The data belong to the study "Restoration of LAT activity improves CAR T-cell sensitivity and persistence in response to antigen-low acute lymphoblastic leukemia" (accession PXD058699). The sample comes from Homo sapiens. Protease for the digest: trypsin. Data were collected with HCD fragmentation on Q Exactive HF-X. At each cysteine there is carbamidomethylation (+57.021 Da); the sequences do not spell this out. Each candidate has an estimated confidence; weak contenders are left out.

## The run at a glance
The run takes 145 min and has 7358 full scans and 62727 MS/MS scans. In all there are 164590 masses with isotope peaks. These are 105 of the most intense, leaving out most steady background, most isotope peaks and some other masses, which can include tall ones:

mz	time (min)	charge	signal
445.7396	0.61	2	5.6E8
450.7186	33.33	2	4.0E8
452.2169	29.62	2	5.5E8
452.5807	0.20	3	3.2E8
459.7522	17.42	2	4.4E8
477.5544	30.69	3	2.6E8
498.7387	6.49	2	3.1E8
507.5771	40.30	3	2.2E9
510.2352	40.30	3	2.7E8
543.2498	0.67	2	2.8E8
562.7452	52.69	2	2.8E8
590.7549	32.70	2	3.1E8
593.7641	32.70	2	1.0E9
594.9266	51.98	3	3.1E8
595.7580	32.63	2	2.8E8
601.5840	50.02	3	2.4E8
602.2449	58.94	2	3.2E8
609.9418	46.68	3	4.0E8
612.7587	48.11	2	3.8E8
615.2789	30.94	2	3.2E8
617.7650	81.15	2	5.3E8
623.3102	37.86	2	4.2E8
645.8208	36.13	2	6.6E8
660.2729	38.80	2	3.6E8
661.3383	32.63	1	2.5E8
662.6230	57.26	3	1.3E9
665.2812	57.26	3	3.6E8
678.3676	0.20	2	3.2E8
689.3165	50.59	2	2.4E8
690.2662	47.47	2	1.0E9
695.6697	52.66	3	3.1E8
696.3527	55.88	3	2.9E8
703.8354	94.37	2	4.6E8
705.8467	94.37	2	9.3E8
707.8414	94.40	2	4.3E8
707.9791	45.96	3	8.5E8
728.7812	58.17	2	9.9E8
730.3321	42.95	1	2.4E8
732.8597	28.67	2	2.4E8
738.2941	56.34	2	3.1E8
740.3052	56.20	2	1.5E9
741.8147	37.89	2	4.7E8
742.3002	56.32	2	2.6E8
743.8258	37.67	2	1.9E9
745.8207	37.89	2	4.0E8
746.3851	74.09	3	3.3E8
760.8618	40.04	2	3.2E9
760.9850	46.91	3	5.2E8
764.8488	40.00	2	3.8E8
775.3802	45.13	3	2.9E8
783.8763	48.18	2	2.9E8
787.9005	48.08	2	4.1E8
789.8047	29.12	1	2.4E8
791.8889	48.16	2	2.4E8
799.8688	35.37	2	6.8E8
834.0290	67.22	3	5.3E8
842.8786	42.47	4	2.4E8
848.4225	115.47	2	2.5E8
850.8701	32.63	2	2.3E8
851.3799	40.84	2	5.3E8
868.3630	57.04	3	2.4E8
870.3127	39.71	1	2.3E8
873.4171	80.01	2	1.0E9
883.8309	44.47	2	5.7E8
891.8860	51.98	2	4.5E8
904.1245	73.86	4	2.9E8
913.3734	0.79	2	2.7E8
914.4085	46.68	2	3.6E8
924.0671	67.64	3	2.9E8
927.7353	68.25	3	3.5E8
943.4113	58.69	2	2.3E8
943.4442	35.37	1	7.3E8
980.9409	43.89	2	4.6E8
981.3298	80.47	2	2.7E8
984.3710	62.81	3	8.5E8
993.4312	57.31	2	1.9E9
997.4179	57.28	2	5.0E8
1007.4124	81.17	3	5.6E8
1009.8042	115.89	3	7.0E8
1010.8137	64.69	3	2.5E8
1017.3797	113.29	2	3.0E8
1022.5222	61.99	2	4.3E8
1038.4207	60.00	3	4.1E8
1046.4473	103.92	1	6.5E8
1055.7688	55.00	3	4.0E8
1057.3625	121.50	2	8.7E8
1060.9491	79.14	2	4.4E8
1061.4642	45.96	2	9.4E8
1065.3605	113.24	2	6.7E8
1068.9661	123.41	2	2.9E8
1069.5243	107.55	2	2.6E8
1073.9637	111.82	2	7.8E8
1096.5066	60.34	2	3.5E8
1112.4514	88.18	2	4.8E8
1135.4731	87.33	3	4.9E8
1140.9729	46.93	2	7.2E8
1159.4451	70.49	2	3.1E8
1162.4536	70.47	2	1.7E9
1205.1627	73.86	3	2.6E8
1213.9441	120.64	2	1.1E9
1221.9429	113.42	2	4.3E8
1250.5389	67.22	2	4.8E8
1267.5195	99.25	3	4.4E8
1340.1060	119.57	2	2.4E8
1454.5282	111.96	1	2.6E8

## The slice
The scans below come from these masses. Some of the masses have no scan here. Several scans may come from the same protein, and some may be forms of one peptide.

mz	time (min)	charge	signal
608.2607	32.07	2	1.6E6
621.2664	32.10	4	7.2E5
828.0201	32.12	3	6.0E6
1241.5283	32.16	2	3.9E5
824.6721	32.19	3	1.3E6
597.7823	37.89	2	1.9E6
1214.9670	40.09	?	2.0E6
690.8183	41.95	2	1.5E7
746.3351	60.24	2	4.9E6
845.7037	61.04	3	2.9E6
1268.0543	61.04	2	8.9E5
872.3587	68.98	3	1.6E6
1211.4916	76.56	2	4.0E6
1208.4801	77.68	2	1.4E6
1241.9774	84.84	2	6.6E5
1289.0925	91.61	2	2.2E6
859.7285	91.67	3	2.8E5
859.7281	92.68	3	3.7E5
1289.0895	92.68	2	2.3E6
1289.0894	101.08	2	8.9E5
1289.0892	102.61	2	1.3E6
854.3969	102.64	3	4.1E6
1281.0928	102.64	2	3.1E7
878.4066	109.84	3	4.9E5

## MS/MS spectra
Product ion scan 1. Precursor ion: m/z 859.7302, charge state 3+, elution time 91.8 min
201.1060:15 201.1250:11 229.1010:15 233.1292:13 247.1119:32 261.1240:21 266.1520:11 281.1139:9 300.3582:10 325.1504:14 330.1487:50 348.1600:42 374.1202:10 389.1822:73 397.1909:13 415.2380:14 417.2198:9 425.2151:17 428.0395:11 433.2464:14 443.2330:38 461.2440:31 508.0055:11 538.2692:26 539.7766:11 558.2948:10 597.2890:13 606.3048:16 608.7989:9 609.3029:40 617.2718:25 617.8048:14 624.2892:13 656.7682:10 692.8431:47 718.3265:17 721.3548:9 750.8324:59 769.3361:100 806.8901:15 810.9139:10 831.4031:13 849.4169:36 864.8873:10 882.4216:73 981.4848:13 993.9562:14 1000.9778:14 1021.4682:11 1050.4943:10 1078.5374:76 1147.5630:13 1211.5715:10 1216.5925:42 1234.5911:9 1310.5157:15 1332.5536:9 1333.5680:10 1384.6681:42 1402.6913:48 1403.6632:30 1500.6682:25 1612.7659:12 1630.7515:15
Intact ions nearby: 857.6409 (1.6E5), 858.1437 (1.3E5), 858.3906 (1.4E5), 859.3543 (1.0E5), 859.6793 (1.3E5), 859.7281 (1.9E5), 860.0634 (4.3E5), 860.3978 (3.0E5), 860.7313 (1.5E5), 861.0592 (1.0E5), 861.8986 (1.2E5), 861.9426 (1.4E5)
Best match: VM(+15.99)TIPYQPMPASS(+79.97)PVICAGGQDR(+6.02)
P(correct): 0.95
Source protein: Poly(rC)-binding protein 1 (PCBP1, Q15365)
Assigned peaks: b2-H2O+ 229.1010, b2+ 247.1119, y5-NH3++ 261.1240, b3-H2O+ 330.1487, b3+ 348.1600, int(PYQ) 389.1822, int(PMPA) 397.1909, a4+ 433.2464, b4-H2O+ 443.2330, b4+ 461.2440, y5+ 538.2692, y10++ 539.7766, b5+ 558.2948, y6+ 609.3029, int(PYQPM) 617.2718, y12-H3PO4++ 617.8048, b6+ 721.3548, y14++ 750.8324, y7+ 769.3361, b7-H2O+ 831.4031, b7+ 849.4169, y16++ 864.8873, y8+ 882.4216, y9+ 981.4848, y10+ 1078.5374, y11-H3PO4+ 1147.5630, y12-H3PO4+ 1234.5911, y12+ 1332.5536, y12+ isotope 1333.5680, y14-H3PO4+ 1402.6913, y14+ 1500.6682, y16-H3PO4+ 1630.7515

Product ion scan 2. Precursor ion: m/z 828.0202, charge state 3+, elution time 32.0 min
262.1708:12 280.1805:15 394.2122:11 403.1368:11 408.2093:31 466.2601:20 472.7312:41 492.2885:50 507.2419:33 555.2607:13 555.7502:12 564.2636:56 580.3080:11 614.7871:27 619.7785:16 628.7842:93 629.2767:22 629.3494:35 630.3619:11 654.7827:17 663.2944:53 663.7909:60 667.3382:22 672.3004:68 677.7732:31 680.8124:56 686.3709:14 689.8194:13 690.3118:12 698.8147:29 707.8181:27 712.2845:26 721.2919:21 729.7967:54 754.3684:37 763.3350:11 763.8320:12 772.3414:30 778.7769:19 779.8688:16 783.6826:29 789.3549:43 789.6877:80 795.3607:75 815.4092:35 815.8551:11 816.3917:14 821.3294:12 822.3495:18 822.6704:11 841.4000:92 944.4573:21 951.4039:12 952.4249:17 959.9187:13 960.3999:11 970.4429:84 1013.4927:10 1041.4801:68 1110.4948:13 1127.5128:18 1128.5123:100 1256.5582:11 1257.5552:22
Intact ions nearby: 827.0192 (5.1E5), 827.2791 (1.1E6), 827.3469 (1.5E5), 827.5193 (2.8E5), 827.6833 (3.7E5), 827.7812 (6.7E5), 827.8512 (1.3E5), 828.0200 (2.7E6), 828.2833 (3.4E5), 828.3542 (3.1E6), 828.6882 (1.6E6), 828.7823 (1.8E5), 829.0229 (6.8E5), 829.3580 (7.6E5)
Best match: TR(+6.02)LDHGEES(+79.97)NESAESSSNWEK(+4.03)
P(correct): 0.99
Source protein: SWI/SNF-related matrix-associated actin-dependent regulator of chromatin subfamily A containing DEAD/H box 1 (SMARCAD1, Q9H4L7)
Assigned peaks: y2-H2O+ 262.1708, y2+ 280.1805, b7++ 408.2093, y3+ 466.2601, b8++ 472.7312, b4+ 492.2885, b9-H3PO4++ 507.2419, y10-H2O++ 555.7502, b10-H3PO4++ 564.2636, y4+ 580.3080, b11-H3PO4++ 628.7842, y11++ 629.2767, b5+ 629.3494, y5+ 667.3382, b12-H3PO4++ 672.3004, b11++ 677.7732, b6+ 686.3709, b13-H3PO4++ 707.8181, b12-H2O++ 712.2845, b12++ 721.2919, y6+ 754.3684, b14-H3PO4++ 772.3414, precursor-H3PO4+++ 795.3607, b7+ 815.4092, b15-H3PO4++ 815.8551, b14++ 821.3294, precursor-NH3+++ 822.3495, y7+ 841.4000, b8+ 944.4573, y8-H2O+ 952.4249, b18-H3PO4++ 959.9187, y8+ 970.4429, y9+ 1041.4801, y10-H2O+ 1110.4948, b10-H3PO4+ 1127.5128, y10+ 1128.5123, b11-H3PO4+ 1256.5582, y11+ 1257.5552

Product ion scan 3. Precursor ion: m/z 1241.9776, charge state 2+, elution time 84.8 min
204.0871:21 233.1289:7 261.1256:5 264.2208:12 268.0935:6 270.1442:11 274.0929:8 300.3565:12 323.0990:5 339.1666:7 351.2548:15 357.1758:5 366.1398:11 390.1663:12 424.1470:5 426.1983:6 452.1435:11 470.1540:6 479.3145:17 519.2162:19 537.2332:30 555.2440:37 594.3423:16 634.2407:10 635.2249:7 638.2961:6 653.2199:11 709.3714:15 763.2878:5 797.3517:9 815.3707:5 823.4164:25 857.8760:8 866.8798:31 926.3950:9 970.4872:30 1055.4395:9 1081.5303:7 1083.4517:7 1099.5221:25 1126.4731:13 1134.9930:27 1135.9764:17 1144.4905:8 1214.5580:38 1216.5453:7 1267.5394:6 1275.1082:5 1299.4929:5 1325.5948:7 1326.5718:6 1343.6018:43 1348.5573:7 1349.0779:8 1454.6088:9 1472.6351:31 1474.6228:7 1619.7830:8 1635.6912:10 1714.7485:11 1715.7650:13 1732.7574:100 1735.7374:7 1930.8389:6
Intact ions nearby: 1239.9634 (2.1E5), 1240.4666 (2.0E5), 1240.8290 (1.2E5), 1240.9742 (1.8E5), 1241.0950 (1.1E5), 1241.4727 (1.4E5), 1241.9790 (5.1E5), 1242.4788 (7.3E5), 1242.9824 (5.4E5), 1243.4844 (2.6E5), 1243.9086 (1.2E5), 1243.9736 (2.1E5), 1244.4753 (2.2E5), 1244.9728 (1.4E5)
Best match: LS(+79.97)SSS(+79.97)EPYEEDEFNDDQSIK(+4.03)
P(correct): 0.30
Other contenders: LSS(+79.97)SS(+79.97)EPYEEDEFNDDQSIK(+4.03) - 0.30; LSSS(+79.97)S(+79.97)EPYEEDEFNDDQSIK(+4.03) - 0.25; LS(+79.97)SS(+79.97)SEPYEEDEFNDDQSIK(+4.03) - 0.05
Same sequence; the site is what is uncertain.
Source protein: SWI/SNF-related matrix-associated actin-dependent regulator of chromatin subfamily A containing DEAD/H box 1 (SMARCAD1, Q9H4L7)
Assigned peaks (top candidate): int(PY-CO) 233.1289, int(PY) 261.1256, y2+ 264.2208, b3-H3PO4+ 270.1442, y3+ 351.2548, b4-H3PO4+ 357.1758, int(EPY) 390.1663, y4+ 479.3145, y5+ 594.3423, int(PYEED) 634.2407, b6-H3PO4+ 653.2199, y6+ 709.3714, y7+ 823.4164, y14-H2O++ 857.8760, y14++ 866.8798, y8+ 970.4872, y9-H2O+ 1081.5303, y9+ 1099.5221, y10+ 1214.5580, y11-H2O+ 1325.5948, y11-NH3+ 1326.5718, y11+ 1343.6018, y12-H2O+ 1454.6088, y12+ 1472.6351, y13+ 1635.6912, y14-H2O+ 1714.7485, y14-H2O+ isotope 1715.7650, y14+ 1732.7574, y16-H3PO4+ 1930.8389

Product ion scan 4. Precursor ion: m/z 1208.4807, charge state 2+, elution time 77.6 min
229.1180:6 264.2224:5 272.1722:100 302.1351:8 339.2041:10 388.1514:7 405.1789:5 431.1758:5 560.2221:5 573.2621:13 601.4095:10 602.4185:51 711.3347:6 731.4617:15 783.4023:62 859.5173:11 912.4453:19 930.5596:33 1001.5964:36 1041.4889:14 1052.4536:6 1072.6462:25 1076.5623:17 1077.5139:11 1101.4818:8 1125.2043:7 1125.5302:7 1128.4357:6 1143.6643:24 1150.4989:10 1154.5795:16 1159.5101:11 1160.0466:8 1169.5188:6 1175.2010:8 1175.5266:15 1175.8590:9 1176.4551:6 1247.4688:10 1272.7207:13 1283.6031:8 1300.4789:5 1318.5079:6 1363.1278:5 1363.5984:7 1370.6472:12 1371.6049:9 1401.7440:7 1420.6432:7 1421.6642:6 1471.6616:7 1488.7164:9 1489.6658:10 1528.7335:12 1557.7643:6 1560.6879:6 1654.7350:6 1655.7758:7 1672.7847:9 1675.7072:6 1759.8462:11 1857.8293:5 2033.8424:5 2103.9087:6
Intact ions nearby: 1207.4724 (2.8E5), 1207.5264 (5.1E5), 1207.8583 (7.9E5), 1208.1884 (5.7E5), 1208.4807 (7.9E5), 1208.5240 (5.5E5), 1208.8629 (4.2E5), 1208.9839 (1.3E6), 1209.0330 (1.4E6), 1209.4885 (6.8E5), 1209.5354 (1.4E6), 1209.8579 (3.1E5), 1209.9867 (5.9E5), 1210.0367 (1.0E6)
Best match: GSVSDCS(+79.97)DGTSELEEPLGEDPR
P(correct): 0.40
Other contenders: GSVS(+79.97)DCSDGTSELEEPLGEDPR - 0.30; GS(+79.97)VSDCSDGTSELEEPLGEDPR - 0.15
Same sequence; the site is what is uncertain.
Source protein: ETS domain-containing transcription factor ERF (ERF, P50548)
Assigned peaks (top candidate): y2+ 272.1722, int(VSD) 302.1351, y5+ 573.2621, y7+ 783.4023, y8+ 912.4453, y9+ 1041.4889, y10+ 1154.5795, y11+ 1283.6031, y12+ 1370.6472, y14+ 1528.7335

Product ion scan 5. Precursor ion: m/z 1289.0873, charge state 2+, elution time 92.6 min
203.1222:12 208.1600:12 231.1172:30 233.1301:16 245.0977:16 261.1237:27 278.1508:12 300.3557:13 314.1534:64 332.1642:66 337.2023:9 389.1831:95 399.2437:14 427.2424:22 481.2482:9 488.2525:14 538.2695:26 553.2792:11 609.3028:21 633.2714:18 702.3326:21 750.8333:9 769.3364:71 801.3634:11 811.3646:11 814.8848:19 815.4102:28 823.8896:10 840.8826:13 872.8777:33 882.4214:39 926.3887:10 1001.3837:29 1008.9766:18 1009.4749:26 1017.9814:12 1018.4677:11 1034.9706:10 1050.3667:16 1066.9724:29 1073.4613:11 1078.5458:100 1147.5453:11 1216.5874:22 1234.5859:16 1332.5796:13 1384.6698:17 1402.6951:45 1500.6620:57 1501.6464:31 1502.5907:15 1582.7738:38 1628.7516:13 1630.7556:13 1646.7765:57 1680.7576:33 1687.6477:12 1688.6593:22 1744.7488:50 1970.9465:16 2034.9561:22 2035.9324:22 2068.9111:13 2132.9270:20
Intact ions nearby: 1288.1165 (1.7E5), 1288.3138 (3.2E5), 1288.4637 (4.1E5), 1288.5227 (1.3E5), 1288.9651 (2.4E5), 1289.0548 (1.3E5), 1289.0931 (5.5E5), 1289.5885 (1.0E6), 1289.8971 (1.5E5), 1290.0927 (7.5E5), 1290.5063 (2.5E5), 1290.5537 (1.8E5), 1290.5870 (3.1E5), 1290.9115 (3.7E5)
The same neutral mass as scan 1, in a different charge state. A modification may sit on another residue here, which would move the fragments between the two sites. Recurring here: scan 1's y5+, y6+, y7+, y8+, y10+, y12+, y14+ and y14++.
Best match: VMTIPYQPM(+15.99)PASS(+79.97)PVICAGGQDR(+6.02)
P(correct): 0.95
Source protein: Poly(rC)-binding protein 1 (PCBP1, Q15365)
Assigned peaks: a2+ 203.1222, b2+ 231.1172, int(PY-CO) 233.1301, int(PM(+15.99)) 245.0977, int(PY) 261.1237, b3-H2O+ 314.1534, b3+ 332.1642, int(PYQ) 389.1831, b4-H2O+ 427.2424, y4+ 481.2482, y5+ 538.2695, y6+ 609.3028, int(PYQPM(+15.99)) 633.2714, y14++ 750.8333, y7+ 769.3364, b7-H2O+ 815.4102, y16-H3PO4++ 823.8896, y16-CH4SO++ 840.8826, y16++ 872.8777, y8+ 882.4214, y19-H3PO4++ 1017.9814, y19-CH4SO++ 1034.9706, y19++ 1066.9724, y10+ 1078.5458, y12-H3PO4+ 1234.5859, y12+ 1332.5796, y14-H3PO4+ 1402.6951, y14+ 1500.6620, y16-H3PO4+ 1646.7765, y16-CH4SO+ 1680.7576, y16+ 1744.7488, y19-H3PO4+ 2034.9561, y19+ 2132.9270

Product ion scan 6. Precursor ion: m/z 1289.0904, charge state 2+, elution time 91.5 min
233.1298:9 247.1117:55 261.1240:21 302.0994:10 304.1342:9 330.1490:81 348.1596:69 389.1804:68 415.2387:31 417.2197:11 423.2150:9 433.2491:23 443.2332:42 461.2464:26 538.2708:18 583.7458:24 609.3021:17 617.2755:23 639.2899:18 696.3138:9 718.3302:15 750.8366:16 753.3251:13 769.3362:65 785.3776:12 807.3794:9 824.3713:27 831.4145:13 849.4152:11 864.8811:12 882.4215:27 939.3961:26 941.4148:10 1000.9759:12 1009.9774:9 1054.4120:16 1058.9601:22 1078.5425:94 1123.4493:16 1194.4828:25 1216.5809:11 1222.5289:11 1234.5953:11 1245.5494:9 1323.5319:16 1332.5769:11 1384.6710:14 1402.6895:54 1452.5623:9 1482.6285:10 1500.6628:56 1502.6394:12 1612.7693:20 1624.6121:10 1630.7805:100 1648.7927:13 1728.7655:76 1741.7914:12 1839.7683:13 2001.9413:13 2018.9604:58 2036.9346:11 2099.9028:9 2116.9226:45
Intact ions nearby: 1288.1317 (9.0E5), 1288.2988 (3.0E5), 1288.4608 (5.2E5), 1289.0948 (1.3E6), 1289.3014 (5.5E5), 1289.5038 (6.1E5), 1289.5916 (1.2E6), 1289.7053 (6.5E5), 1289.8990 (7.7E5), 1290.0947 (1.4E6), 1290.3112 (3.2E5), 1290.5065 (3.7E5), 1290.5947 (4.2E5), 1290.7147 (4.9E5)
Same neutral mass as scan 1, in a different charge state and at about the same time. Shared peaks include that scan's y6+, y7+, y8+, y10+, y12+, y14+, y14++ and y16++.
Best match: VM(+15.99)TIPYQPMPASS(+79.97)PVICAGGQDR(+6.02)
P(correct): 0.95
Source protein: Poly(rC)-binding protein 1 (PCBP1, Q15365)
Assigned peaks: int(PY-CO) 233.1298, b2+ 247.1117, int(PY) 261.1240, b3-H2O+ 330.1490, b3+ 348.1596, int(PYQ) 389.1804, a4+ 433.2491, b4-H2O+ 443.2332, b4+ 461.2464, y5+ 538.2708, y6+ 609.3021, int(PYQPM) 617.2755, y14++ 750.8366, y7+ 769.3362, b7-H2O+ 831.4145, b7+ 849.4152, y16++ 864.8811, y8+ 882.4215, y19-H3PO4++ 1009.9774, y19++ 1058.9601, y10+ 1078.5425, y12-H3PO4+ 1234.5953, y11+ 1245.5494, y12+ 1332.5769, y14-H3PO4+ 1402.6895, b13-NH3+ 1482.6285, y14+ 1500.6628, y16-H3PO4+ 1630.7805, y16+ 1728.7655, y17-NH3+ 1839.7683, y19-H3PO4+ 2018.9604, y19-NH3+ 2099.9028, y19+ 2116.9226

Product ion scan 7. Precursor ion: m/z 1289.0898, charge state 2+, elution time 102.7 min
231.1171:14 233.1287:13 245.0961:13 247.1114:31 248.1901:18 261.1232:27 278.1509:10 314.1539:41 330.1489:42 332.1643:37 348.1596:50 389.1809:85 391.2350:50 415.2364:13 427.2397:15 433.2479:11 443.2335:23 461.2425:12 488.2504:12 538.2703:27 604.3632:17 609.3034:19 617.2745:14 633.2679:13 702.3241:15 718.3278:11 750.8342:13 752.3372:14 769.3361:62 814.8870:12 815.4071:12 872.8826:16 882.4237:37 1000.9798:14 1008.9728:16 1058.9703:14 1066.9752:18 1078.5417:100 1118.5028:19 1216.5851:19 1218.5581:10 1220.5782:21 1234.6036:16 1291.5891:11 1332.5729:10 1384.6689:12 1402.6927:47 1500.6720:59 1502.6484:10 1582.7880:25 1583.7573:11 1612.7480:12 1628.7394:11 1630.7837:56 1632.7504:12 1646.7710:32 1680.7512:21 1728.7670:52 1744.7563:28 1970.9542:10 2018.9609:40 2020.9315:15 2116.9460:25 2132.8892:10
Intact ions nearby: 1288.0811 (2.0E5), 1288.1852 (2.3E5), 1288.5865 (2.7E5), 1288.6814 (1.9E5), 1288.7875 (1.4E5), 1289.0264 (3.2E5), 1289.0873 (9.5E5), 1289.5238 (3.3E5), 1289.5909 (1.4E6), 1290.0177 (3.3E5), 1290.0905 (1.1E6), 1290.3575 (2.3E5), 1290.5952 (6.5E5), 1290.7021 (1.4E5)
Same precursor as scan 6, but 11 min later. Recurring here: scan 6's y8+, y10+, y12+, y14+, y14++, y16+, y19+ and y19++.
Best match: VM(+15.99)TIPYQPMPASS(+79.97)PVICAGGQDR(+6.02)
P(correct): 0.85
Other contenders: VM(+15.99)TIPYQPMPAS(+79.97)SPVICAGGQDR(+6.02) - 0.15
Same sequence; the site is what is uncertain.
Source protein: Poly(rC)-binding protein 1 (PCBP1, Q15365)
Assigned peaks (top candidate): int(PY-CO) 233.1287, b2+ 247.1114, int(PY) 261.1232, b3-H2O+ 330.1489, b3+ 348.1596, int(PYQ) 389.1809, a4+ 433.2479, b4-H2O+ 443.2335, b4+ 461.2425, y5+ 538.2703, y6+ 609.3034, int(PYQPM) 617.2745, y14++ 750.8342, y7+ 769.3361, y8+ 882.4237, y19++ 1058.9703, y10+ 1078.5417, y12-H3PO4+ 1234.6036, y12+ 1332.5729, y14-H3PO4+ 1402.6927, y14+ 1500.6720, y16-H3PO4+ 1630.7837, y16+ 1728.7670, y19-H3PO4+ 2018.9609, y19+ 2116.9460

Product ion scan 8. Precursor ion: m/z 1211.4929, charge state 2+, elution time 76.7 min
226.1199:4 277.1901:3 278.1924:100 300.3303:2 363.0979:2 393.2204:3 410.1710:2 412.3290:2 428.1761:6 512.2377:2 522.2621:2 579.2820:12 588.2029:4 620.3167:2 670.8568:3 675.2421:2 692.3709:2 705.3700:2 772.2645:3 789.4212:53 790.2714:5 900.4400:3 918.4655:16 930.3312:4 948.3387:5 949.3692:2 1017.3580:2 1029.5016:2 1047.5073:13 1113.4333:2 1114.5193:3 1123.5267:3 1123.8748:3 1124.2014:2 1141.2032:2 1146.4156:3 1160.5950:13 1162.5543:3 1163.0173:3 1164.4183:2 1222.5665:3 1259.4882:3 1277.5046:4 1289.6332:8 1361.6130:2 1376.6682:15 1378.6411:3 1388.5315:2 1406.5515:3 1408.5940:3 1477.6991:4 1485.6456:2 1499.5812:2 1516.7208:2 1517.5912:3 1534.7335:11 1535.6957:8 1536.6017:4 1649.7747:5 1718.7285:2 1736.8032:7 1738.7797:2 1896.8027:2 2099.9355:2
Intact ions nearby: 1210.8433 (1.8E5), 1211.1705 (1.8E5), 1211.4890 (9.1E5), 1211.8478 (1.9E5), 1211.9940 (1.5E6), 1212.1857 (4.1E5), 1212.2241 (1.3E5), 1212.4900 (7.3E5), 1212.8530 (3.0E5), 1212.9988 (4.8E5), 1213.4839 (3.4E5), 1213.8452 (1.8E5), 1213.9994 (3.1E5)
Best match: GSVS(+79.97)DCSDGTSELEEPLGEDPR(+6.02)
P(correct): 0.75
Other contenders: GS(+79.97)VSDCSDGTSELEEPLGEDPR(+6.02) - 0.25
Same sequence; the site is what is uncertain.
Source protein: ETS domain-containing transcription factor ERF (ERF, P50548)
Assigned peaks (top candidate): b3-H2O+ 226.1199, y2+ 278.1924, int(DCS) 363.0979, y3+ 393.2204, b5-H3PO4+ 428.1761, int(PLGED) 512.2377, y4+ 522.2621, y5+ 579.2820, b6-H3PO4+ 588.2029, b7-H3PO4+ 675.2421, y6+ 692.3709, y7+ 789.4212, b8-H3PO4+ 790.2714, y8+ 918.4655, b10-H3PO4+ 948.3387, y9-H2O+ 1029.5016, y9+ 1047.5073, y10+ 1160.5950, b12-H3PO4+ 1164.4183, b13-H3PO4+ 1277.5046, y11+ 1289.6332, y12+ 1376.6682, b14-H3PO4+ 1406.5515, y13+ 1477.6991, y14-H2O+ 1516.7208, y14+ 1534.7335, y15+ 1649.7747, y16+ 1736.8032

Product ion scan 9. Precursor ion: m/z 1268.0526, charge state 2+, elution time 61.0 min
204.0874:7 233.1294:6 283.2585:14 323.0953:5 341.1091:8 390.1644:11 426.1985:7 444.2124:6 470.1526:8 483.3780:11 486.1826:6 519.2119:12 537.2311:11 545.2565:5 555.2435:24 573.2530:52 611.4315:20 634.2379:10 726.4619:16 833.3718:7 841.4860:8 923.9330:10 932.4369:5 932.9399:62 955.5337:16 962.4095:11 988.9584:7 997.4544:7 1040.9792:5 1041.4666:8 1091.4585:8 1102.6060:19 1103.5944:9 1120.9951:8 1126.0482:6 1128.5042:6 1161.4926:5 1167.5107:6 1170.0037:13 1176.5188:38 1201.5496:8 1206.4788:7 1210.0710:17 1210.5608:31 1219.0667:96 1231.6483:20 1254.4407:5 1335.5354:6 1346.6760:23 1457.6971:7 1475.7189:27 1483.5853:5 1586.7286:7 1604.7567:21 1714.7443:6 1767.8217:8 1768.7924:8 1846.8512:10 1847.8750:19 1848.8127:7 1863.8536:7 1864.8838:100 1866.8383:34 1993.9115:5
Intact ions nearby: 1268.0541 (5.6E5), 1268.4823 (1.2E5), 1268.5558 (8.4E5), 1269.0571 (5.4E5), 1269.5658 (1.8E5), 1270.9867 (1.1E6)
Best match: LS(+79.97)SSSEPYEEDEFNDDQSIK(+4.03)K(+4.03)
P(correct): 0.35
Other contenders: LSSS(+79.97)SEPYEEDEFNDDQSIK(+4.03)K(+4.03) - 0.30; LSS(+79.97)SSEPYEEDEFNDDQSIK(+4.03)K(+4.03) - 0.25; LSSSS(+79.97)EPYEEDEFNDDQSIK(+4.03)K(+4.03) - 0.05
Same sequence; the site is what is uncertain.
Source protein: SWI/SNF-related matrix-associated actin-dependent regulator of chromatin subfamily A containing DEAD/H box 1 (SMARCAD1, Q9H4L7)
Assigned peaks (top candidate): y2+ 283.2585, int(EPY) 390.1644, b5-H3PO4+ 444.2124, y4+ 483.3780, int(EPYE) 519.2119, b6-H3PO4+ 573.2530, y5+ 611.4315, int(PYEED) 634.2379, y6+ 726.4619, b8-H3PO4+ 833.3718, y7+ 841.4860, y15-H2O++ 923.9330, y15++ 932.9399, y8+ 955.5337, b9-H3PO4+ 962.4095, y16-NH3++ 988.9584, y16++ 997.4544, y17++ 1040.9792, b10-H3PO4+ 1091.4585, y9+ 1102.6060, b11-H3PO4+ 1206.4788, precursor-H3PO4++ 1219.0667, y10+ 1231.6483, b12-H3PO4+ 1335.5354, y11+ 1346.6760, y12-H2O+ 1457.6971, y12+ 1475.7189, y13-H2O+ 1586.7286, y13+ 1604.7567, y14+ 1767.8217, y15-H2O+ 1846.8512, y15-NH3+ 1847.8750, y15+ 1864.8838, y16+ 1993.9115

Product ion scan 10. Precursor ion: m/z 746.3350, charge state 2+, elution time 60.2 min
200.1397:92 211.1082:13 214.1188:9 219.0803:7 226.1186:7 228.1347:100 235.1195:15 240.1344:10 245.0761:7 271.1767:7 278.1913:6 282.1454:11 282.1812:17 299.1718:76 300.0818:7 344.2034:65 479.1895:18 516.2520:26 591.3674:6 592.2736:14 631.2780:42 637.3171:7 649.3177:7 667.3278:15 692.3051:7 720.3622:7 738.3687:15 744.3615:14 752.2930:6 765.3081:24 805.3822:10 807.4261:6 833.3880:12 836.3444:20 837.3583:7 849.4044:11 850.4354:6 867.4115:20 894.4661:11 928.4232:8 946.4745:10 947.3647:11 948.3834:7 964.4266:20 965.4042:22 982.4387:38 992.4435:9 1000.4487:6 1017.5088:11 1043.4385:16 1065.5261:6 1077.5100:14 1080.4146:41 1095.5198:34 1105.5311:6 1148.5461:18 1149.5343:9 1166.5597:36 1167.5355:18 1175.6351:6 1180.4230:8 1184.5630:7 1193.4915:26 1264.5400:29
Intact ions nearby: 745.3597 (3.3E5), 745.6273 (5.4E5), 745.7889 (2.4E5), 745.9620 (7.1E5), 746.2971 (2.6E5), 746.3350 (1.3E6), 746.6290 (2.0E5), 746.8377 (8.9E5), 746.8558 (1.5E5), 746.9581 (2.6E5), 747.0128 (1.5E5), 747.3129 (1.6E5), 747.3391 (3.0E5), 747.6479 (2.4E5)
Best match: NLALDEAGQR(+6.02)S(+79.97)TM
P(correct): 0.60
Other contenders: NLALDEAGQR(+6.02)ST(+79.97)M - 0.40
Same sequence; the site is what is uncertain.
Source protein: Plasma membrane ascorbate-dependent reductase CYBRD1 (CYBRD1, Q53TN4)
Assigned peaks (top candidate): a2+ 200.1397, b2-NH3+ 211.1082, b2+ 228.1347, int(DE) 245.0761, a3+ 271.1767, b3-NH3+ 282.1454, b3+ 299.1718, y6-H3PO4+ 667.3278, y7-H3PO4+ 738.3687, y6+ 765.3081, y7+ 836.3444, y8-H3PO4+ 867.4115, y9-H3PO4+ 982.4387, y9+ 1080.4146, y10-H3PO4+ 1095.5198, y11-H3PO4+ 1166.5597, y10+ 1193.4915, y11+ 1264.5400

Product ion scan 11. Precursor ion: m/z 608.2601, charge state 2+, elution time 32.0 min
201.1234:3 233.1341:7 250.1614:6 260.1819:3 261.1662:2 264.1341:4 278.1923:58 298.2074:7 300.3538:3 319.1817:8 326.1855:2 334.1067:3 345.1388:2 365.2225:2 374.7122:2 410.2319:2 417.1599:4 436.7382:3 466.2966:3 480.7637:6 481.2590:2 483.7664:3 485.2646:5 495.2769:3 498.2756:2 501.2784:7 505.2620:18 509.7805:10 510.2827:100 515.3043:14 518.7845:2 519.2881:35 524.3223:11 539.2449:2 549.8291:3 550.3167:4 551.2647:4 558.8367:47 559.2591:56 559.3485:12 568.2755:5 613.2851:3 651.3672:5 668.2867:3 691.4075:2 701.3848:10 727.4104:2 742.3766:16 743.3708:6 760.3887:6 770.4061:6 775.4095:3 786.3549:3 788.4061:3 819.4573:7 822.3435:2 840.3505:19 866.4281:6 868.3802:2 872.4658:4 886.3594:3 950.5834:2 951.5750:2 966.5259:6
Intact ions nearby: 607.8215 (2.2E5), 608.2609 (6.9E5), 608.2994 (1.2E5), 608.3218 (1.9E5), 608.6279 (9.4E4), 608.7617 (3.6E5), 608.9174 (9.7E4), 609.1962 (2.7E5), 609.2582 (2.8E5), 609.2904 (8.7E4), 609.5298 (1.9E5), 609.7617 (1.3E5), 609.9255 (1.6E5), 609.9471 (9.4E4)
Best match: SR(+6.02)S(+79.97)WPAS(+79.97)PR(+6.02)
P(correct): 0.98
Source protein: Prostate tumor-overexpressed gene 1 protein (PTOV1, Q86YD1)
Assigned peaks: b2-NH3+ 233.1341, b2+ 250.1614, y2-H2O+ 260.1819, y2-NH3+ 261.1662, y2+ 278.1923, b3-H3PO4+ 319.1817, b3+ 417.1599, b4-H3PO4+ 505.2620, y5-H3PO4+ 515.3043, y5+ 613.2851, y6-H3PO4+ 701.3848, b7-H3PO4+ 840.3505, y7-H3PO4+ 868.3802

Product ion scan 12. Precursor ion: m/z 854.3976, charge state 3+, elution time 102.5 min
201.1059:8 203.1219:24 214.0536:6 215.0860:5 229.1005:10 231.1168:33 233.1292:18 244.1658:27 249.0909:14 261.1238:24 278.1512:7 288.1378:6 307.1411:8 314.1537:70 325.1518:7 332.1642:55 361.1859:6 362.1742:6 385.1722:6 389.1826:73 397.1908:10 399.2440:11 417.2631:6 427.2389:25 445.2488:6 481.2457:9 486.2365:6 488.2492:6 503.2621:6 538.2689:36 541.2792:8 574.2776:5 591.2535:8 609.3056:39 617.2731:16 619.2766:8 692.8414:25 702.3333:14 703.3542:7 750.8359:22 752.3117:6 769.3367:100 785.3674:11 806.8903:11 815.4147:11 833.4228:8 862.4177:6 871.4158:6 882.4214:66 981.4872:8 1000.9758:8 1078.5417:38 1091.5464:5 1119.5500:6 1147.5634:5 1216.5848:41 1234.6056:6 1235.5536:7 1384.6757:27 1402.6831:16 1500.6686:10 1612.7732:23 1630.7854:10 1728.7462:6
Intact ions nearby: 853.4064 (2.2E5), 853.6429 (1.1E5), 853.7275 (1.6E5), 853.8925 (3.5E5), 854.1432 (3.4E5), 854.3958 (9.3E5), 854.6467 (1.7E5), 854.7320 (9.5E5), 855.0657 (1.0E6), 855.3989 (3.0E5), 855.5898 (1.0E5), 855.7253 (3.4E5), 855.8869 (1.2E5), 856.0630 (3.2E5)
Compared with scan 5, this peptide measures about 15.99 Da lighter. Shared peaks include that scan's y4+, y5+, y6+, y7+, y8+, y10+, y14+ and y14++. Shifted by that mass: scan 5's y16+ to 1728.7462.
Best match: VMTIPYQPMPASS(+79.97)PVICAGGQDR(+6.02)
P(correct): 0.95
Other contenders: VMTIPYQPMPAS(+79.97)SPVICAGGQDR(+6.02) - 0.05
Same sequence; the site is what is uncertain.
Source protein: Poly(rC)-binding protein 1 (PCBP1, Q15365)
Assigned peaks (top candidate): int(PM-CO) 201.1059, a2+ 203.1219, int(PM) 229.1005, b2+ 231.1168, y5-NH3++ 261.1238, b3-H2O+ 314.1537, b3+ 332.1642, y7++ 385.1722, int(PYQ) 389.1826, int(PMPA) 397.1908, b4-H2O+ 427.2389, b4+ 445.2488, y4+ 481.2457, int(PYQP) 486.2365, y5+ 538.2689, int(PVICA) 541.2792, y6+ 609.3056, int(PYQPM) 617.2731, y14++ 750.8359, y7-NH3+ 752.3117, y7+ 769.3367, b7-H2O+ 815.4147, b7+ 833.4228, y8+ 882.4214, y9+ 981.4872, y10+ 1078.5417, y11-H3PO4+ 1147.5634, y12-H3PO4+ 1234.6056, y14-H3PO4+ 1402.6831, y14+ 1500.6686, y16-H3PO4+ 1630.7854, y16+ 1728.7462

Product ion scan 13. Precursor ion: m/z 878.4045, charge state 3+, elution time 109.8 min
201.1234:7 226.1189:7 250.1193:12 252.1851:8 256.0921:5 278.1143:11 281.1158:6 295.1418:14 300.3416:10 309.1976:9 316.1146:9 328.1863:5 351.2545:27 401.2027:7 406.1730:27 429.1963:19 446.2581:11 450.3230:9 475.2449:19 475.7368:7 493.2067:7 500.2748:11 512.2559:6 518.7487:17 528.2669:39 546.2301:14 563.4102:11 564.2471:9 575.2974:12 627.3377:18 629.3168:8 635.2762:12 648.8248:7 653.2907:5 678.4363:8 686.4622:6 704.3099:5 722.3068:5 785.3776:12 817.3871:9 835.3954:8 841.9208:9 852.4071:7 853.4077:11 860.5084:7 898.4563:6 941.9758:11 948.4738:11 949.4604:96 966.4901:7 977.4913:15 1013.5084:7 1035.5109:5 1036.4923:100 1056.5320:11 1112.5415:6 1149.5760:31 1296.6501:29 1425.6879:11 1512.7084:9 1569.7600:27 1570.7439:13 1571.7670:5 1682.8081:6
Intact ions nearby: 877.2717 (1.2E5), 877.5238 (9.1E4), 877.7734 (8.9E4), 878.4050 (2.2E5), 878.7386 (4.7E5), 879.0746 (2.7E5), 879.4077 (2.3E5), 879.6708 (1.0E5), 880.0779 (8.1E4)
Best match: ES(+79.97)PQSAASLLGSEFLSPNYEHGAR(+6.02)
P(correct): 0.95
Source protein: Jhy protein homolog (JHY, Q6NUN7)
Assigned peaks: int(SL) 201.1234, int(PQ) 226.1189, int(NY-CO) 250.1193, int(NY) 278.1143, y3+ 309.1976, y4+ 446.2581, y9++ 518.7487, y5+ 575.2974, y11++ 648.8248, b7-H3PO4+ 653.2907, y14++ 785.3776, y23+++ 835.3954, y15++ 841.9208, y7+ 852.4071, b9-H3PO4+ 853.4077, y16++ 898.4563, y17++ 941.9758, y8+ 949.4604, b10-H3PO4+ 966.4901, y18++ 977.4913, y9+ 1036.4923, y20++ 1056.5320, y10+ 1149.5760, y11+ 1296.6501, y12+ 1425.6879, y13+ 1512.7084, y14+ 1569.7600, y15+ 1682.8081

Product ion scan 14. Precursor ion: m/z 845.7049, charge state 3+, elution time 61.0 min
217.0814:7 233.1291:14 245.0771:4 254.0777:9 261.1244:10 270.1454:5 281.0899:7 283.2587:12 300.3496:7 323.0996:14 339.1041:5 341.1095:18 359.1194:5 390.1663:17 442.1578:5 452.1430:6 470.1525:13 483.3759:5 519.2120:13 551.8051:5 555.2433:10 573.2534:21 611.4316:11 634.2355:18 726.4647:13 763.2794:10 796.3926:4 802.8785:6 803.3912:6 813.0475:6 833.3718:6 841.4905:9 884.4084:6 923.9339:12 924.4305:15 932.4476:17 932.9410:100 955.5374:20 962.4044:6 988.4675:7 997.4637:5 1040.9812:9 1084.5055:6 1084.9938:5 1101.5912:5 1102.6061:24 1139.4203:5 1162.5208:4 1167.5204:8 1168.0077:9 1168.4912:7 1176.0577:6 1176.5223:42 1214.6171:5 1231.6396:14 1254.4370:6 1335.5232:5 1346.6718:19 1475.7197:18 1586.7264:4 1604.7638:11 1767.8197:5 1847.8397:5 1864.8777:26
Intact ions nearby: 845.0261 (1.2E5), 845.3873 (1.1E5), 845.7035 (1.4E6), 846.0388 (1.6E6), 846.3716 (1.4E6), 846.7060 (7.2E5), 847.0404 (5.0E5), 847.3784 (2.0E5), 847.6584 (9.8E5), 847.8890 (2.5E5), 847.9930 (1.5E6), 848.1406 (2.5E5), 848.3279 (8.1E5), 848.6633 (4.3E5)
Best match: LS(+79.97)SSSEPYEEDEFNDDQSIK(+4.03)K(+4.03)
P(correct): 0.70
Other contenders: LSS(+79.97)SSEPYEEDEFNDDQSIK(+4.03)K(+4.03) - 0.20; LSSS(+79.97)SEPYEEDEFNDDQSIK(+4.03)K(+4.03) - 0.05
Same sequence; the site is what is uncertain.
Source protein: SWI/SNF-related matrix-associated actin-dependent regulator of chromatin subfamily A containing DEAD/H box 1 (SMARCAD1, Q9H4L7)
Assigned peaks (top candidate): int(SE) 217.0814, int(PY-CO) 233.1291, int(ED) 245.0771, int(PY) 261.1244, b3-H3PO4+ 270.1454, b2+ 281.0899, y2+ 283.2587, int(DDQ) 359.1194, int(EPY) 390.1663, y4+ 483.3759, int(EPYE) 519.2120, y9++ 551.8051, b6-H3PO4+ 573.2534, y5+ 611.4316, int(PYEED) 634.2355, y6+ 726.4647, int(PYEEDE) 763.2794, y13++ 802.8785, precursor-H3PO4+++ 813.0475, b8-H3PO4+ 833.3718, y7+ 841.4905, y14++ 884.4084, y15-H2O++ 923.9339, y15-NH3++ 924.4305, y15++ 932.9410, y8+ 955.5374, b9-H3PO4+ 962.4044, y16-H2O++ 988.4675, y16++ 997.4637, y17++ 1040.9812, y18++ 1084.5055, y9+ 1102.6061, y20-H3PO4++ 1162.5208, y10-NH3+ 1214.6171, y10+ 1231.6396, b12-H3PO4+ 1335.5232, y11+ 1346.6718, y12+ 1475.7197, y13-H2O+ 1586.7264, y13+ 1604.7638, y14+ 1767.8197, y15-NH3+ 1847.8397, y15+ 1864.8777

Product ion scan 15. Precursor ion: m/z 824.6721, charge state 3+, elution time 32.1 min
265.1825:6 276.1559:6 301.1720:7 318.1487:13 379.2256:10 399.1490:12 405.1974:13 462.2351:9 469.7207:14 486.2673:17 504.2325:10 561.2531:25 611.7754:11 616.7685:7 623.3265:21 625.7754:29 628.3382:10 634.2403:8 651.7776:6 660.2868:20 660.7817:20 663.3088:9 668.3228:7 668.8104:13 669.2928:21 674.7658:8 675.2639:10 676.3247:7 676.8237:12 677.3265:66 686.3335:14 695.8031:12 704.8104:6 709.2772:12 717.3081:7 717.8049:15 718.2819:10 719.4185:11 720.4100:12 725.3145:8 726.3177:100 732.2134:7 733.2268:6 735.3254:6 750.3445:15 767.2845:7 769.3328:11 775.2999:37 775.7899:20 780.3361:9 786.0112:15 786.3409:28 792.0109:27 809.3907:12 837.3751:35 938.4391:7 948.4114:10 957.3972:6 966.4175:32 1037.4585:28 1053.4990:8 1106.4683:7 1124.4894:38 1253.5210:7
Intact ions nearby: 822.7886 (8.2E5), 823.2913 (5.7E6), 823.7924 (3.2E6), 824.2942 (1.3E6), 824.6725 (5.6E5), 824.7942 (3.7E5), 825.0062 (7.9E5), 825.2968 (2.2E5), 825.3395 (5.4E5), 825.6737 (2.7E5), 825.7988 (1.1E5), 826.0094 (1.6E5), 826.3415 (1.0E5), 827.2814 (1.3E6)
Best match: TRLDHGEES(+79.97)NESAESSSNWEK
P(correct): 0.99
Source protein: SWI/SNF-related matrix-associated actin-dependent regulator of chromatin subfamily A containing DEAD/H box 1 (SMARCAD1, Q9H4L7)
Assigned peaks: y2+ 276.1559, b7++ 405.1974, y3+ 462.2351, b8++ 469.7207, b4+ 486.2673, b9-H3PO4++ 504.2325, b10-H3PO4++ 561.2531, b5+ 623.3265, b11-H3PO4++ 625.7754, y5+ 663.3088, b12-H3PO4++ 669.2928, b11++ 674.7658, b11++ isotope 675.2639, b13-H3PO4++ 704.8104, b12-H2O++ 709.2772, b12++ 718.2819, y6+ 750.3445, b14-H3PO4++ 769.3328, precursor-H3PO4+++ 792.0109, b7+ 809.3907, y7+ 837.3751, b8+ 938.4391, y8-H2O+ 948.4114, y8+ 966.4175, y9+ 1037.4585, y10-H2O+ 1106.4683, y10+ 1124.4894, y11+ 1253.5210

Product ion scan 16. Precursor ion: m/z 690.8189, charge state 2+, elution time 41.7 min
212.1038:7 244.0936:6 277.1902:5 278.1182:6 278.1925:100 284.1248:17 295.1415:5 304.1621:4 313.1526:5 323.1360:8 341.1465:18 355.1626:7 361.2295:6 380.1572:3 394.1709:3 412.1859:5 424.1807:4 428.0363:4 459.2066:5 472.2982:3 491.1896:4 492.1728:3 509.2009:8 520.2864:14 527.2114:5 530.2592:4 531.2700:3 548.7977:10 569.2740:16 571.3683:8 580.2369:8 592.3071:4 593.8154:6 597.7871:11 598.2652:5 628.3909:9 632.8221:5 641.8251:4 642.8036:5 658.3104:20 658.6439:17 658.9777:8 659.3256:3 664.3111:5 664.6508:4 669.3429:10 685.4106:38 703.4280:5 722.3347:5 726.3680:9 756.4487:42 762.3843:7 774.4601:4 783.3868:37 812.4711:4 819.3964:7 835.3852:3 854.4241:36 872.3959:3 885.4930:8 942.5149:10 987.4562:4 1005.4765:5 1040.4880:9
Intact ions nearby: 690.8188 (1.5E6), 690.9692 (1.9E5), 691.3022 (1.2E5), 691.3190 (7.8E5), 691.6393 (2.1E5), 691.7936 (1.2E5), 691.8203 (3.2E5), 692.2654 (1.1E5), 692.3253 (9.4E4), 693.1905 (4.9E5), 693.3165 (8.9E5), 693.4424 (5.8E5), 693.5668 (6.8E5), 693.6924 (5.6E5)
Best match: GEGPGEAGGPLT(+79.97)PR(+6.02)
P(correct): 0.99
Source protein: ETS domain-containing transcription factor ERF (ERF, P50548)
Assigned peaks: int(GPG) 212.1038, b3+ 244.0936, y2+ 278.1925, int(EGP) 284.1248, a4+ 313.1526, b4-H2O+ 323.1360, b4+ 341.1465, int(PGEA) 355.1626, y3-H3PO4+ 361.2295, b5-H2O+ 380.1572, int(PGEAG) 412.1859, y3+ 459.2066, b6-H2O+ 509.2009, y11-H3PO4++ 520.2864, b6+ 527.2114, y12-H3PO4++ 548.7977, y11++ 569.2740, y5-H3PO4+ 571.3683, b7-H2O+ 580.2369, y12++ 597.7871, y6-H3PO4+ 628.3909, precursor-H3PO4++ 641.8251, y5+ 669.3429, y7-H3PO4+ 685.4106, y6+ 726.3680, y8-H3PO4+ 756.4487, y7+ 783.3868, y8+ 854.4241, y9-H3PO4+ 885.4930, y10-H3PO4+ 942.5149, y10+ 1040.4880

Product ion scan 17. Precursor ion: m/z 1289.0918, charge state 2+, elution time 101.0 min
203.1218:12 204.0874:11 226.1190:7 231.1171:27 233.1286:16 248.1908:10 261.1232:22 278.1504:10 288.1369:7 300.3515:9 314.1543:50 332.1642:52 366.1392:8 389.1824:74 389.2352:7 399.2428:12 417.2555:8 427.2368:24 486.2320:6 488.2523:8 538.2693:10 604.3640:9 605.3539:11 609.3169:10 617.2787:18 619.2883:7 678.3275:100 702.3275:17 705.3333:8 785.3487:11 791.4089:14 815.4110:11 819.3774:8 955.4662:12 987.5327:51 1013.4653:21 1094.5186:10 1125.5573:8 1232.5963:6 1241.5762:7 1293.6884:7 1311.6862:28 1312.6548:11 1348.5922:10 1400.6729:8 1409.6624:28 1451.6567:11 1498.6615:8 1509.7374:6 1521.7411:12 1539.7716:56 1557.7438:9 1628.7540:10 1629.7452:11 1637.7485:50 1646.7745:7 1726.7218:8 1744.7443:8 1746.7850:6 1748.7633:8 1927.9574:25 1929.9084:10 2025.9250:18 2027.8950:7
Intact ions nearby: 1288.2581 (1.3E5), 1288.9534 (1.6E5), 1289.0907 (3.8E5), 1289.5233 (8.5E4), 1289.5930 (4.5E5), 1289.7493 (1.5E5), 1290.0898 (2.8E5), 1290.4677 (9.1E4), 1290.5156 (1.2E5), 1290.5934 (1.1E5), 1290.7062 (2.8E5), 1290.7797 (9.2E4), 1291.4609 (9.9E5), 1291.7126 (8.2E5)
The same precursor as scan 5, but 8 min later. The peaks in common include scan 5's b2+, b3+, y5+ and y16+.
Best match: VMTIPYQPM(+15.99)PASS(+79.97)PVICAGGQDR(+6.02)
P(correct): 0.50
Other contenders: VMTIPYQPM(+15.99)PAS(+79.97)SPVICAGGQDR(+6.02) - 0.10
Same sequence; the site is what is uncertain.
Source protein: Poly(rC)-binding protein 1 (PCBP1, Q15365), if the peptide is right
Assigned peaks (top candidate): a2+ 203.1218, b2+ 231.1171, y2-H2O+ 278.1504, b3-H2O+ 314.1543, b3+ 332.1642, int(PYQ) 389.1824, b4-H2O+ 427.2368, int(PYQP) 486.2320, y5+ 538.2693, b7-H2O+ 815.4110, y16-H3PO4+ 1646.7745, y16-H2O+ 1726.7218, y16+ 1744.7443

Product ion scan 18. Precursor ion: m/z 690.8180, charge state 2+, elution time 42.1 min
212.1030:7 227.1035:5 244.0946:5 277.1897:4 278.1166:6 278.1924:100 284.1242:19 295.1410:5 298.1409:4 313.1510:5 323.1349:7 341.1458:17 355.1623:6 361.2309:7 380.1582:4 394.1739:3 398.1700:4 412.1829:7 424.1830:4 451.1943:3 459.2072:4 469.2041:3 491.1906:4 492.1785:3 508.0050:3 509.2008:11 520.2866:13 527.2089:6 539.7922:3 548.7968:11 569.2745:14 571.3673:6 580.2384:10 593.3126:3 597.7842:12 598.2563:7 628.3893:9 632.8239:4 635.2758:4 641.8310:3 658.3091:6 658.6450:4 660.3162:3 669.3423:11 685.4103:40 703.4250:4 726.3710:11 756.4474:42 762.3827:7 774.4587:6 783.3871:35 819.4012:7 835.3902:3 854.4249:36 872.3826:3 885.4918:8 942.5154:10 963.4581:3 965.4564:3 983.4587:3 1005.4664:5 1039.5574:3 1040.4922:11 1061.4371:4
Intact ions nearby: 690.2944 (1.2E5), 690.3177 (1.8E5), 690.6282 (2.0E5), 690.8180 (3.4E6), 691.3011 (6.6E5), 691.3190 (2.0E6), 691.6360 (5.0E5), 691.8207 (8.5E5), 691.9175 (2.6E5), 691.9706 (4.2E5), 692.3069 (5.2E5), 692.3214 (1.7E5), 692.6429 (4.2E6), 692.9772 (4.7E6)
Same precursor as scan 16 and at about the same time. Shared peaks include that scan's y3+, y5+, y6+, y7+, y8+, y10+, y11++ and y12++.
Best match: GEGPGEAGGPLT(+79.97)PR(+6.02)
P(correct): 0.99
Source protein: ETS domain-containing transcription factor ERF (ERF, P50548)
Assigned peaks: int(GPG) 212.1030, b3+ 244.0946, y2+ 278.1924, int(EGP) 284.1242, a4+ 313.1510, b4-H2O+ 323.1349, b4+ 341.1458, int(PGEA) 355.1623, y3-H3PO4+ 361.2309, b5-H2O+ 380.1582, b5+ 398.1700, int(PGEAG) 412.1829, y3+ 459.2072, int(PGEAGG) 469.2041, b6-H2O+ 509.2008, y11-H3PO4++ 520.2866, b6+ 527.2089, y12-H3PO4++ 548.7968, y11++ 569.2745, y5-H3PO4+ 571.3673, b7-H2O+ 580.2384, y12++ 597.7842, b7+ 598.2563, y6-H3PO4+ 628.3893, precursor-H3PO4++ 641.8310, y5+ 669.3423, y7-H3PO4+ 685.4103, y6+ 726.3710, y8-H3PO4+ 756.4474, y7+ 783.3871, y8+ 854.4249, y9-H3PO4+ 885.4918, y10-H3PO4+ 942.5154, y9-H2O+ 965.4564, y9+ 983.4587, b12-H3PO4+ 1005.4664, y11-H3PO4+ 1039.5574, y10+ 1040.4922

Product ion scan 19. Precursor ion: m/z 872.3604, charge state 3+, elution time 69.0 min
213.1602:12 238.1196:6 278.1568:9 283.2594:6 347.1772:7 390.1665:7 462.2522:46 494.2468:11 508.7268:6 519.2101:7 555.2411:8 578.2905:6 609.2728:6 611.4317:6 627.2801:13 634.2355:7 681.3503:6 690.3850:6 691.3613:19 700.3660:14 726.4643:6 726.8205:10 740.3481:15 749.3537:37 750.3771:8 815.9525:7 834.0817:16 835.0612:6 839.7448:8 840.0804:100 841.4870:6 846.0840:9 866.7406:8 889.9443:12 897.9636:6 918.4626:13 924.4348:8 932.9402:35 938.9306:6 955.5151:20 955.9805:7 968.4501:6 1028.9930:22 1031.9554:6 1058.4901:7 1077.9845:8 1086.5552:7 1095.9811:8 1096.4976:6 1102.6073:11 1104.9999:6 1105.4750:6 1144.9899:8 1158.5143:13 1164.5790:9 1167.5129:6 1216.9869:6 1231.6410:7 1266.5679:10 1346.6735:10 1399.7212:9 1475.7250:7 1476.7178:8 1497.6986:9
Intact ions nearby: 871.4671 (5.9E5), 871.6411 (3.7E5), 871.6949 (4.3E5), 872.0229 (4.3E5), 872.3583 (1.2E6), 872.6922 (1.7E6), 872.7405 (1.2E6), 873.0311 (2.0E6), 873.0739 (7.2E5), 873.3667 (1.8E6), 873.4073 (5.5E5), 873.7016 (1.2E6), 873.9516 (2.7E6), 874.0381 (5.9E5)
Best match: LS(+79.97)S(+79.97)SSEPYEEDEFNDDQSIK(+4.03)K(+4.03)
P(correct): 0.20
Other contenders: LS(+79.97)SS(+79.97)SEPYEEDEFNDDQSIK(+4.03)K(+4.03) - 0.20; LSS(+79.97)S(+79.97)SEPYEEDEFNDDQSIK(+4.03)K(+4.03) - 0.15; LS(+79.97)SSS(+79.97)EPYEEDEFNDDQSIK(+4.03)K(+4.03) - 0.15
Same sequence; the site is what is uncertain.
Source protein: SWI/SNF-related matrix-associated actin-dependent regulator of chromatin subfamily A containing DEAD/H box 1 (SMARCAD1, Q9H4L7), if the peptide is right
Assigned peaks (top candidate): y2+ 283.2594, y5+ 611.4317, y6+ 726.4643, y7+ 841.4870, y15-NH3++ 924.4348, y15++ 932.9402, y8+ 955.5151, y17-H2O++ 1031.9554, y9+ 1102.6073, y10+ 1231.6410, y11+ 1346.6735, y12+ 1475.7250, y12+ isotope 1476.7178

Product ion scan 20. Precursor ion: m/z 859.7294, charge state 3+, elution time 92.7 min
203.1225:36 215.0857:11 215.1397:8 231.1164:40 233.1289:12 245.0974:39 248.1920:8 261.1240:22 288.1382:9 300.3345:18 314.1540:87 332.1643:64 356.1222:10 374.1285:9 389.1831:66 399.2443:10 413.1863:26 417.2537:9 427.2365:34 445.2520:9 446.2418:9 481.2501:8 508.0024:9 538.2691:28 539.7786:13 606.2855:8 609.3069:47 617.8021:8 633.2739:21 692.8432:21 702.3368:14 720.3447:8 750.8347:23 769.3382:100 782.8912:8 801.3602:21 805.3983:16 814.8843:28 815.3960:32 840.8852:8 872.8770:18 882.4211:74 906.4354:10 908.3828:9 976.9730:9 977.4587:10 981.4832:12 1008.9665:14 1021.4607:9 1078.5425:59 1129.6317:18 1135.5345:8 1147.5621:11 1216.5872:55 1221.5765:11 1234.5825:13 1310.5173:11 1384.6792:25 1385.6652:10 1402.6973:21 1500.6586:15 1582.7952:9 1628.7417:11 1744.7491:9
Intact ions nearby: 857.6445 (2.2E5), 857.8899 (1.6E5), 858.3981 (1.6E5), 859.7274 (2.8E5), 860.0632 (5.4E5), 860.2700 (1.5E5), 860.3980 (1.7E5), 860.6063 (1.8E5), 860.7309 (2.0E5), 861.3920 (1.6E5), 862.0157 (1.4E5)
The same neutral mass as scan 6, in a different charge state. A modification may sit on another residue here, which would move the fragments between the two sites. Shared peaks include scan 6's y5+, y6+, y7+, y8+, y10+, y14+ and y14++.
Best match: VMTIPYQPM(+15.99)PASS(+79.97)PVICAGGQDR(+6.02)
P(correct): 0.90
Other contenders: VMTIPYQPM(+15.99)PAS(+79.97)SPVICAGGQDR(+6.02) - 0.05
Same sequence; the site is what is uncertain.
Source protein: Poly(rC)-binding protein 1 (PCBP1, Q15365)
Assigned peaks (top candidate): a2+ 203.1225, int(TI) 215.1397, b2+ 231.1164, int(PM(+15.99)) 245.0974, y5-NH3++ 261.1240, b3-H2O+ 314.1540, b3+ 332.1643, int(PYQ) 389.1831, int(PM(+15.99)PA) 413.1863, a4+ 417.2537, b4-H2O+ 427.2365, b4+ 445.2520, y4+ 481.2501, y5+ 538.2691, y10++ 539.7786, y6+ 609.3069, y12-H3PO4++ 617.8021, int(PYQPM(+15.99)) 633.2739, y14++ 750.8347, y7+ 769.3382, y16-CH4SO++ 840.8852, y16++ 872.8770, y8+ 882.4211, y9+ 981.4832, y10+ 1078.5425, y11-H3PO4+ 1147.5621, y12-H3PO4+ 1234.5825, y14-H3PO4+ 1402.6973, y14+ 1500.6586, y16+ 1744.7491

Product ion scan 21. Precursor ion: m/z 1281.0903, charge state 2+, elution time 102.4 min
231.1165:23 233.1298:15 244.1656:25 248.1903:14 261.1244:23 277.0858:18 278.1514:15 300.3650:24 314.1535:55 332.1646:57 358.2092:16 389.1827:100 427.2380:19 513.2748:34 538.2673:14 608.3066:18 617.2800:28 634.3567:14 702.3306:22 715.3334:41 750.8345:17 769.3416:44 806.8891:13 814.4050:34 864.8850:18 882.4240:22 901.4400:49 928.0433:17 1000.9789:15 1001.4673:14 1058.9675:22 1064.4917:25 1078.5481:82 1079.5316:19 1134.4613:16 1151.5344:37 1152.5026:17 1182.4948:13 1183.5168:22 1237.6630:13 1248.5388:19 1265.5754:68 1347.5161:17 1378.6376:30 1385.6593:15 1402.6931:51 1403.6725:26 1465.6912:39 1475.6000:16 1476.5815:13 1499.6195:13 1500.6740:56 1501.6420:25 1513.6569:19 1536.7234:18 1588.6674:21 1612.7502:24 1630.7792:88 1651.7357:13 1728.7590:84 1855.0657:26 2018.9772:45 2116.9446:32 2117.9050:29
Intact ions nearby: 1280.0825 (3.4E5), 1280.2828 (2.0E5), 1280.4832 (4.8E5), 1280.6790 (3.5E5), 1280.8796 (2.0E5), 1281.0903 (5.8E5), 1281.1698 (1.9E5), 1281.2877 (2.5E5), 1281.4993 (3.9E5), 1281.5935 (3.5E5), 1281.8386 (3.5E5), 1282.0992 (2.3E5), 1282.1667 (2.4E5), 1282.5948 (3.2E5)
The same neutral mass as scan 12, in a different charge state and at about the same time. The peaks in common include that scan's b3+, y5+, y7+, y8+, y10+, y14+, y14++ and y16+.
Best match: VMTIPYQPMPASS(+79.97)PVICAGGQDR(+6.02)
P(correct): 0.75
Other contenders: VMTIPYQPMPAS(+79.97)SPVICAGGQDR(+6.02) - 0.15
Same sequence; the site is what is uncertain.
Source protein: Poly(rC)-binding protein 1 (PCBP1, Q15365)
Assigned peaks (top candidate): b2+ 231.1165, int(PY-CO) 233.1298, int(PY) 261.1244, y2-H2O+ 278.1514, b3-H2O+ 314.1535, b3+ 332.1646, int(PYQ) 389.1827, b4-H2O+ 427.2380, y5+ 538.2673, int(PYQPM) 617.2800, y14++ 750.8345, y7+ 769.3416, y16++ 864.8850, y8+ 882.4240, y19++ 1058.9675, y10+ 1078.5481, b13-H3PO4+ 1385.6593, y14-H3PO4+ 1402.6931, y14+ 1500.6740, y16-H3PO4+ 1630.7792, y16+ 1728.7590, y19-H3PO4+ 2018.9772, y19+ 2116.9446

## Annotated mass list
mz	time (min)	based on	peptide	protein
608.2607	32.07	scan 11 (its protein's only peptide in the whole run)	SR(+6.02)S(+79.97)WPAS(+79.97)PR(+6.02)	PTOV1 (rests on one peptide)
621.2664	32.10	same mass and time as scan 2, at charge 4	TR(+6.02)LDHGEES(+79.97)NESAESSSNWEK(+4.03)	SMARCAD1
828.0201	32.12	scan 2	TR(+6.02)LDHGEES(+79.97)NESAESSSNWEK(+4.03)	SMARCAD1
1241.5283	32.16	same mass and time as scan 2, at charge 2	TR(+6.02)LDHGEES(+79.97)NESAESSSNWEK(+4.03)	SMARCAD1
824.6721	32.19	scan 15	TRLDHGEES(+79.97)NESAESSSNWEK	SMARCAD1
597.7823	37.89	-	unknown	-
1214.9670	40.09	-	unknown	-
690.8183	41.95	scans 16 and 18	GEGPGEAGGPLT(+79.97)PR(+6.02)	ERF
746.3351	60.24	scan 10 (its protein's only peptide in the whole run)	NLALDEAGQR(+6.02)S(+79.97)TM (site uncertain)	CYBRD1 (rests on one peptide)
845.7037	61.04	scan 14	LS(+79.97)SSSEPYEEDEFNDDQSIK(+4.03)K(+4.03) (site uncertain)	SMARCAD1
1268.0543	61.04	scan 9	LS(+79.97)SSSEPYEEDEFNDDQSIK(+4.03)K(+4.03) (site uncertain)	SMARCAD1
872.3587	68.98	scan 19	LS(+79.97)S(+79.97)SSEPYEEDEFNDDQSIK(+4.03)K(+4.03) (only a guess)	SMARCAD1, if the peptide is right
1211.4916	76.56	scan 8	GSVS(+79.97)DCSDGTSELEEPLGEDPR(+6.02) (site uncertain)	ERF
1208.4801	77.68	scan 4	GSVSDCS(+79.97)DGTSELEEPLGEDPR (site uncertain)	ERF
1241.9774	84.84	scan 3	LS(+79.97)SSS(+79.97)EPYEEDEFNDDQSIK(+4.03) (site uncertain)	SMARCAD1
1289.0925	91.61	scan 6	VM(+15.99)TIPYQPMPASS(+79.97)PVICAGGQDR(+6.02)	PCBP1
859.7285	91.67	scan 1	VM(+15.99)TIPYQPMPASS(+79.97)PVICAGGQDR(+6.02)	PCBP1
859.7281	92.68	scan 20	VMTIPYQPM(+15.99)PASS(+79.97)PVICAGGQDR(+6.02) (site uncertain)	PCBP1
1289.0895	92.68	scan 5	VMTIPYQPM(+15.99)PASS(+79.97)PVICAGGQDR(+6.02)	PCBP1
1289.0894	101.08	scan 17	VMTIPYQPM(+15.99)PASS(+79.97)PVICAGGQDR(+6.02) (uncertain)	PCBP1, if the peptide is right
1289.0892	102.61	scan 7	VM(+15.99)TIPYQPMPASS(+79.97)PVICAGGQDR(+6.02) (site uncertain)	PCBP1
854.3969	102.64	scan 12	VMTIPYQPMPASS(+79.97)PVICAGGQDR(+6.02) (site uncertain)	PCBP1
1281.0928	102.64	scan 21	VMTIPYQPMPASS(+79.97)PVICAGGQDR(+6.02) (site uncertain)	PCBP1
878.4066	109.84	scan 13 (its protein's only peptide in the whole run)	ES(+79.97)PQSAASLLGSEFLSPNYEHGAR(+6.02)	JHY (rests on one peptide)

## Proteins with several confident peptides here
- Scans 2, 3, 9, 14 and 15: 3 peptides of SWI/SNF-related matrix-associated actin-dependent regulator of chromatin subfamily A containing DEAD/H box 1 (SMARCAD1, Q9H4L7). These scans cover residues 210-251 of its 1026 residues. Scan 19 may belong here too.
- Scans 4, 8, 16 and 18: 2 peptides of ETS domain-containing transcription factor ERF (ERF, P50548). These scans cover residues 184-205 and 515-528 of its 548 residues.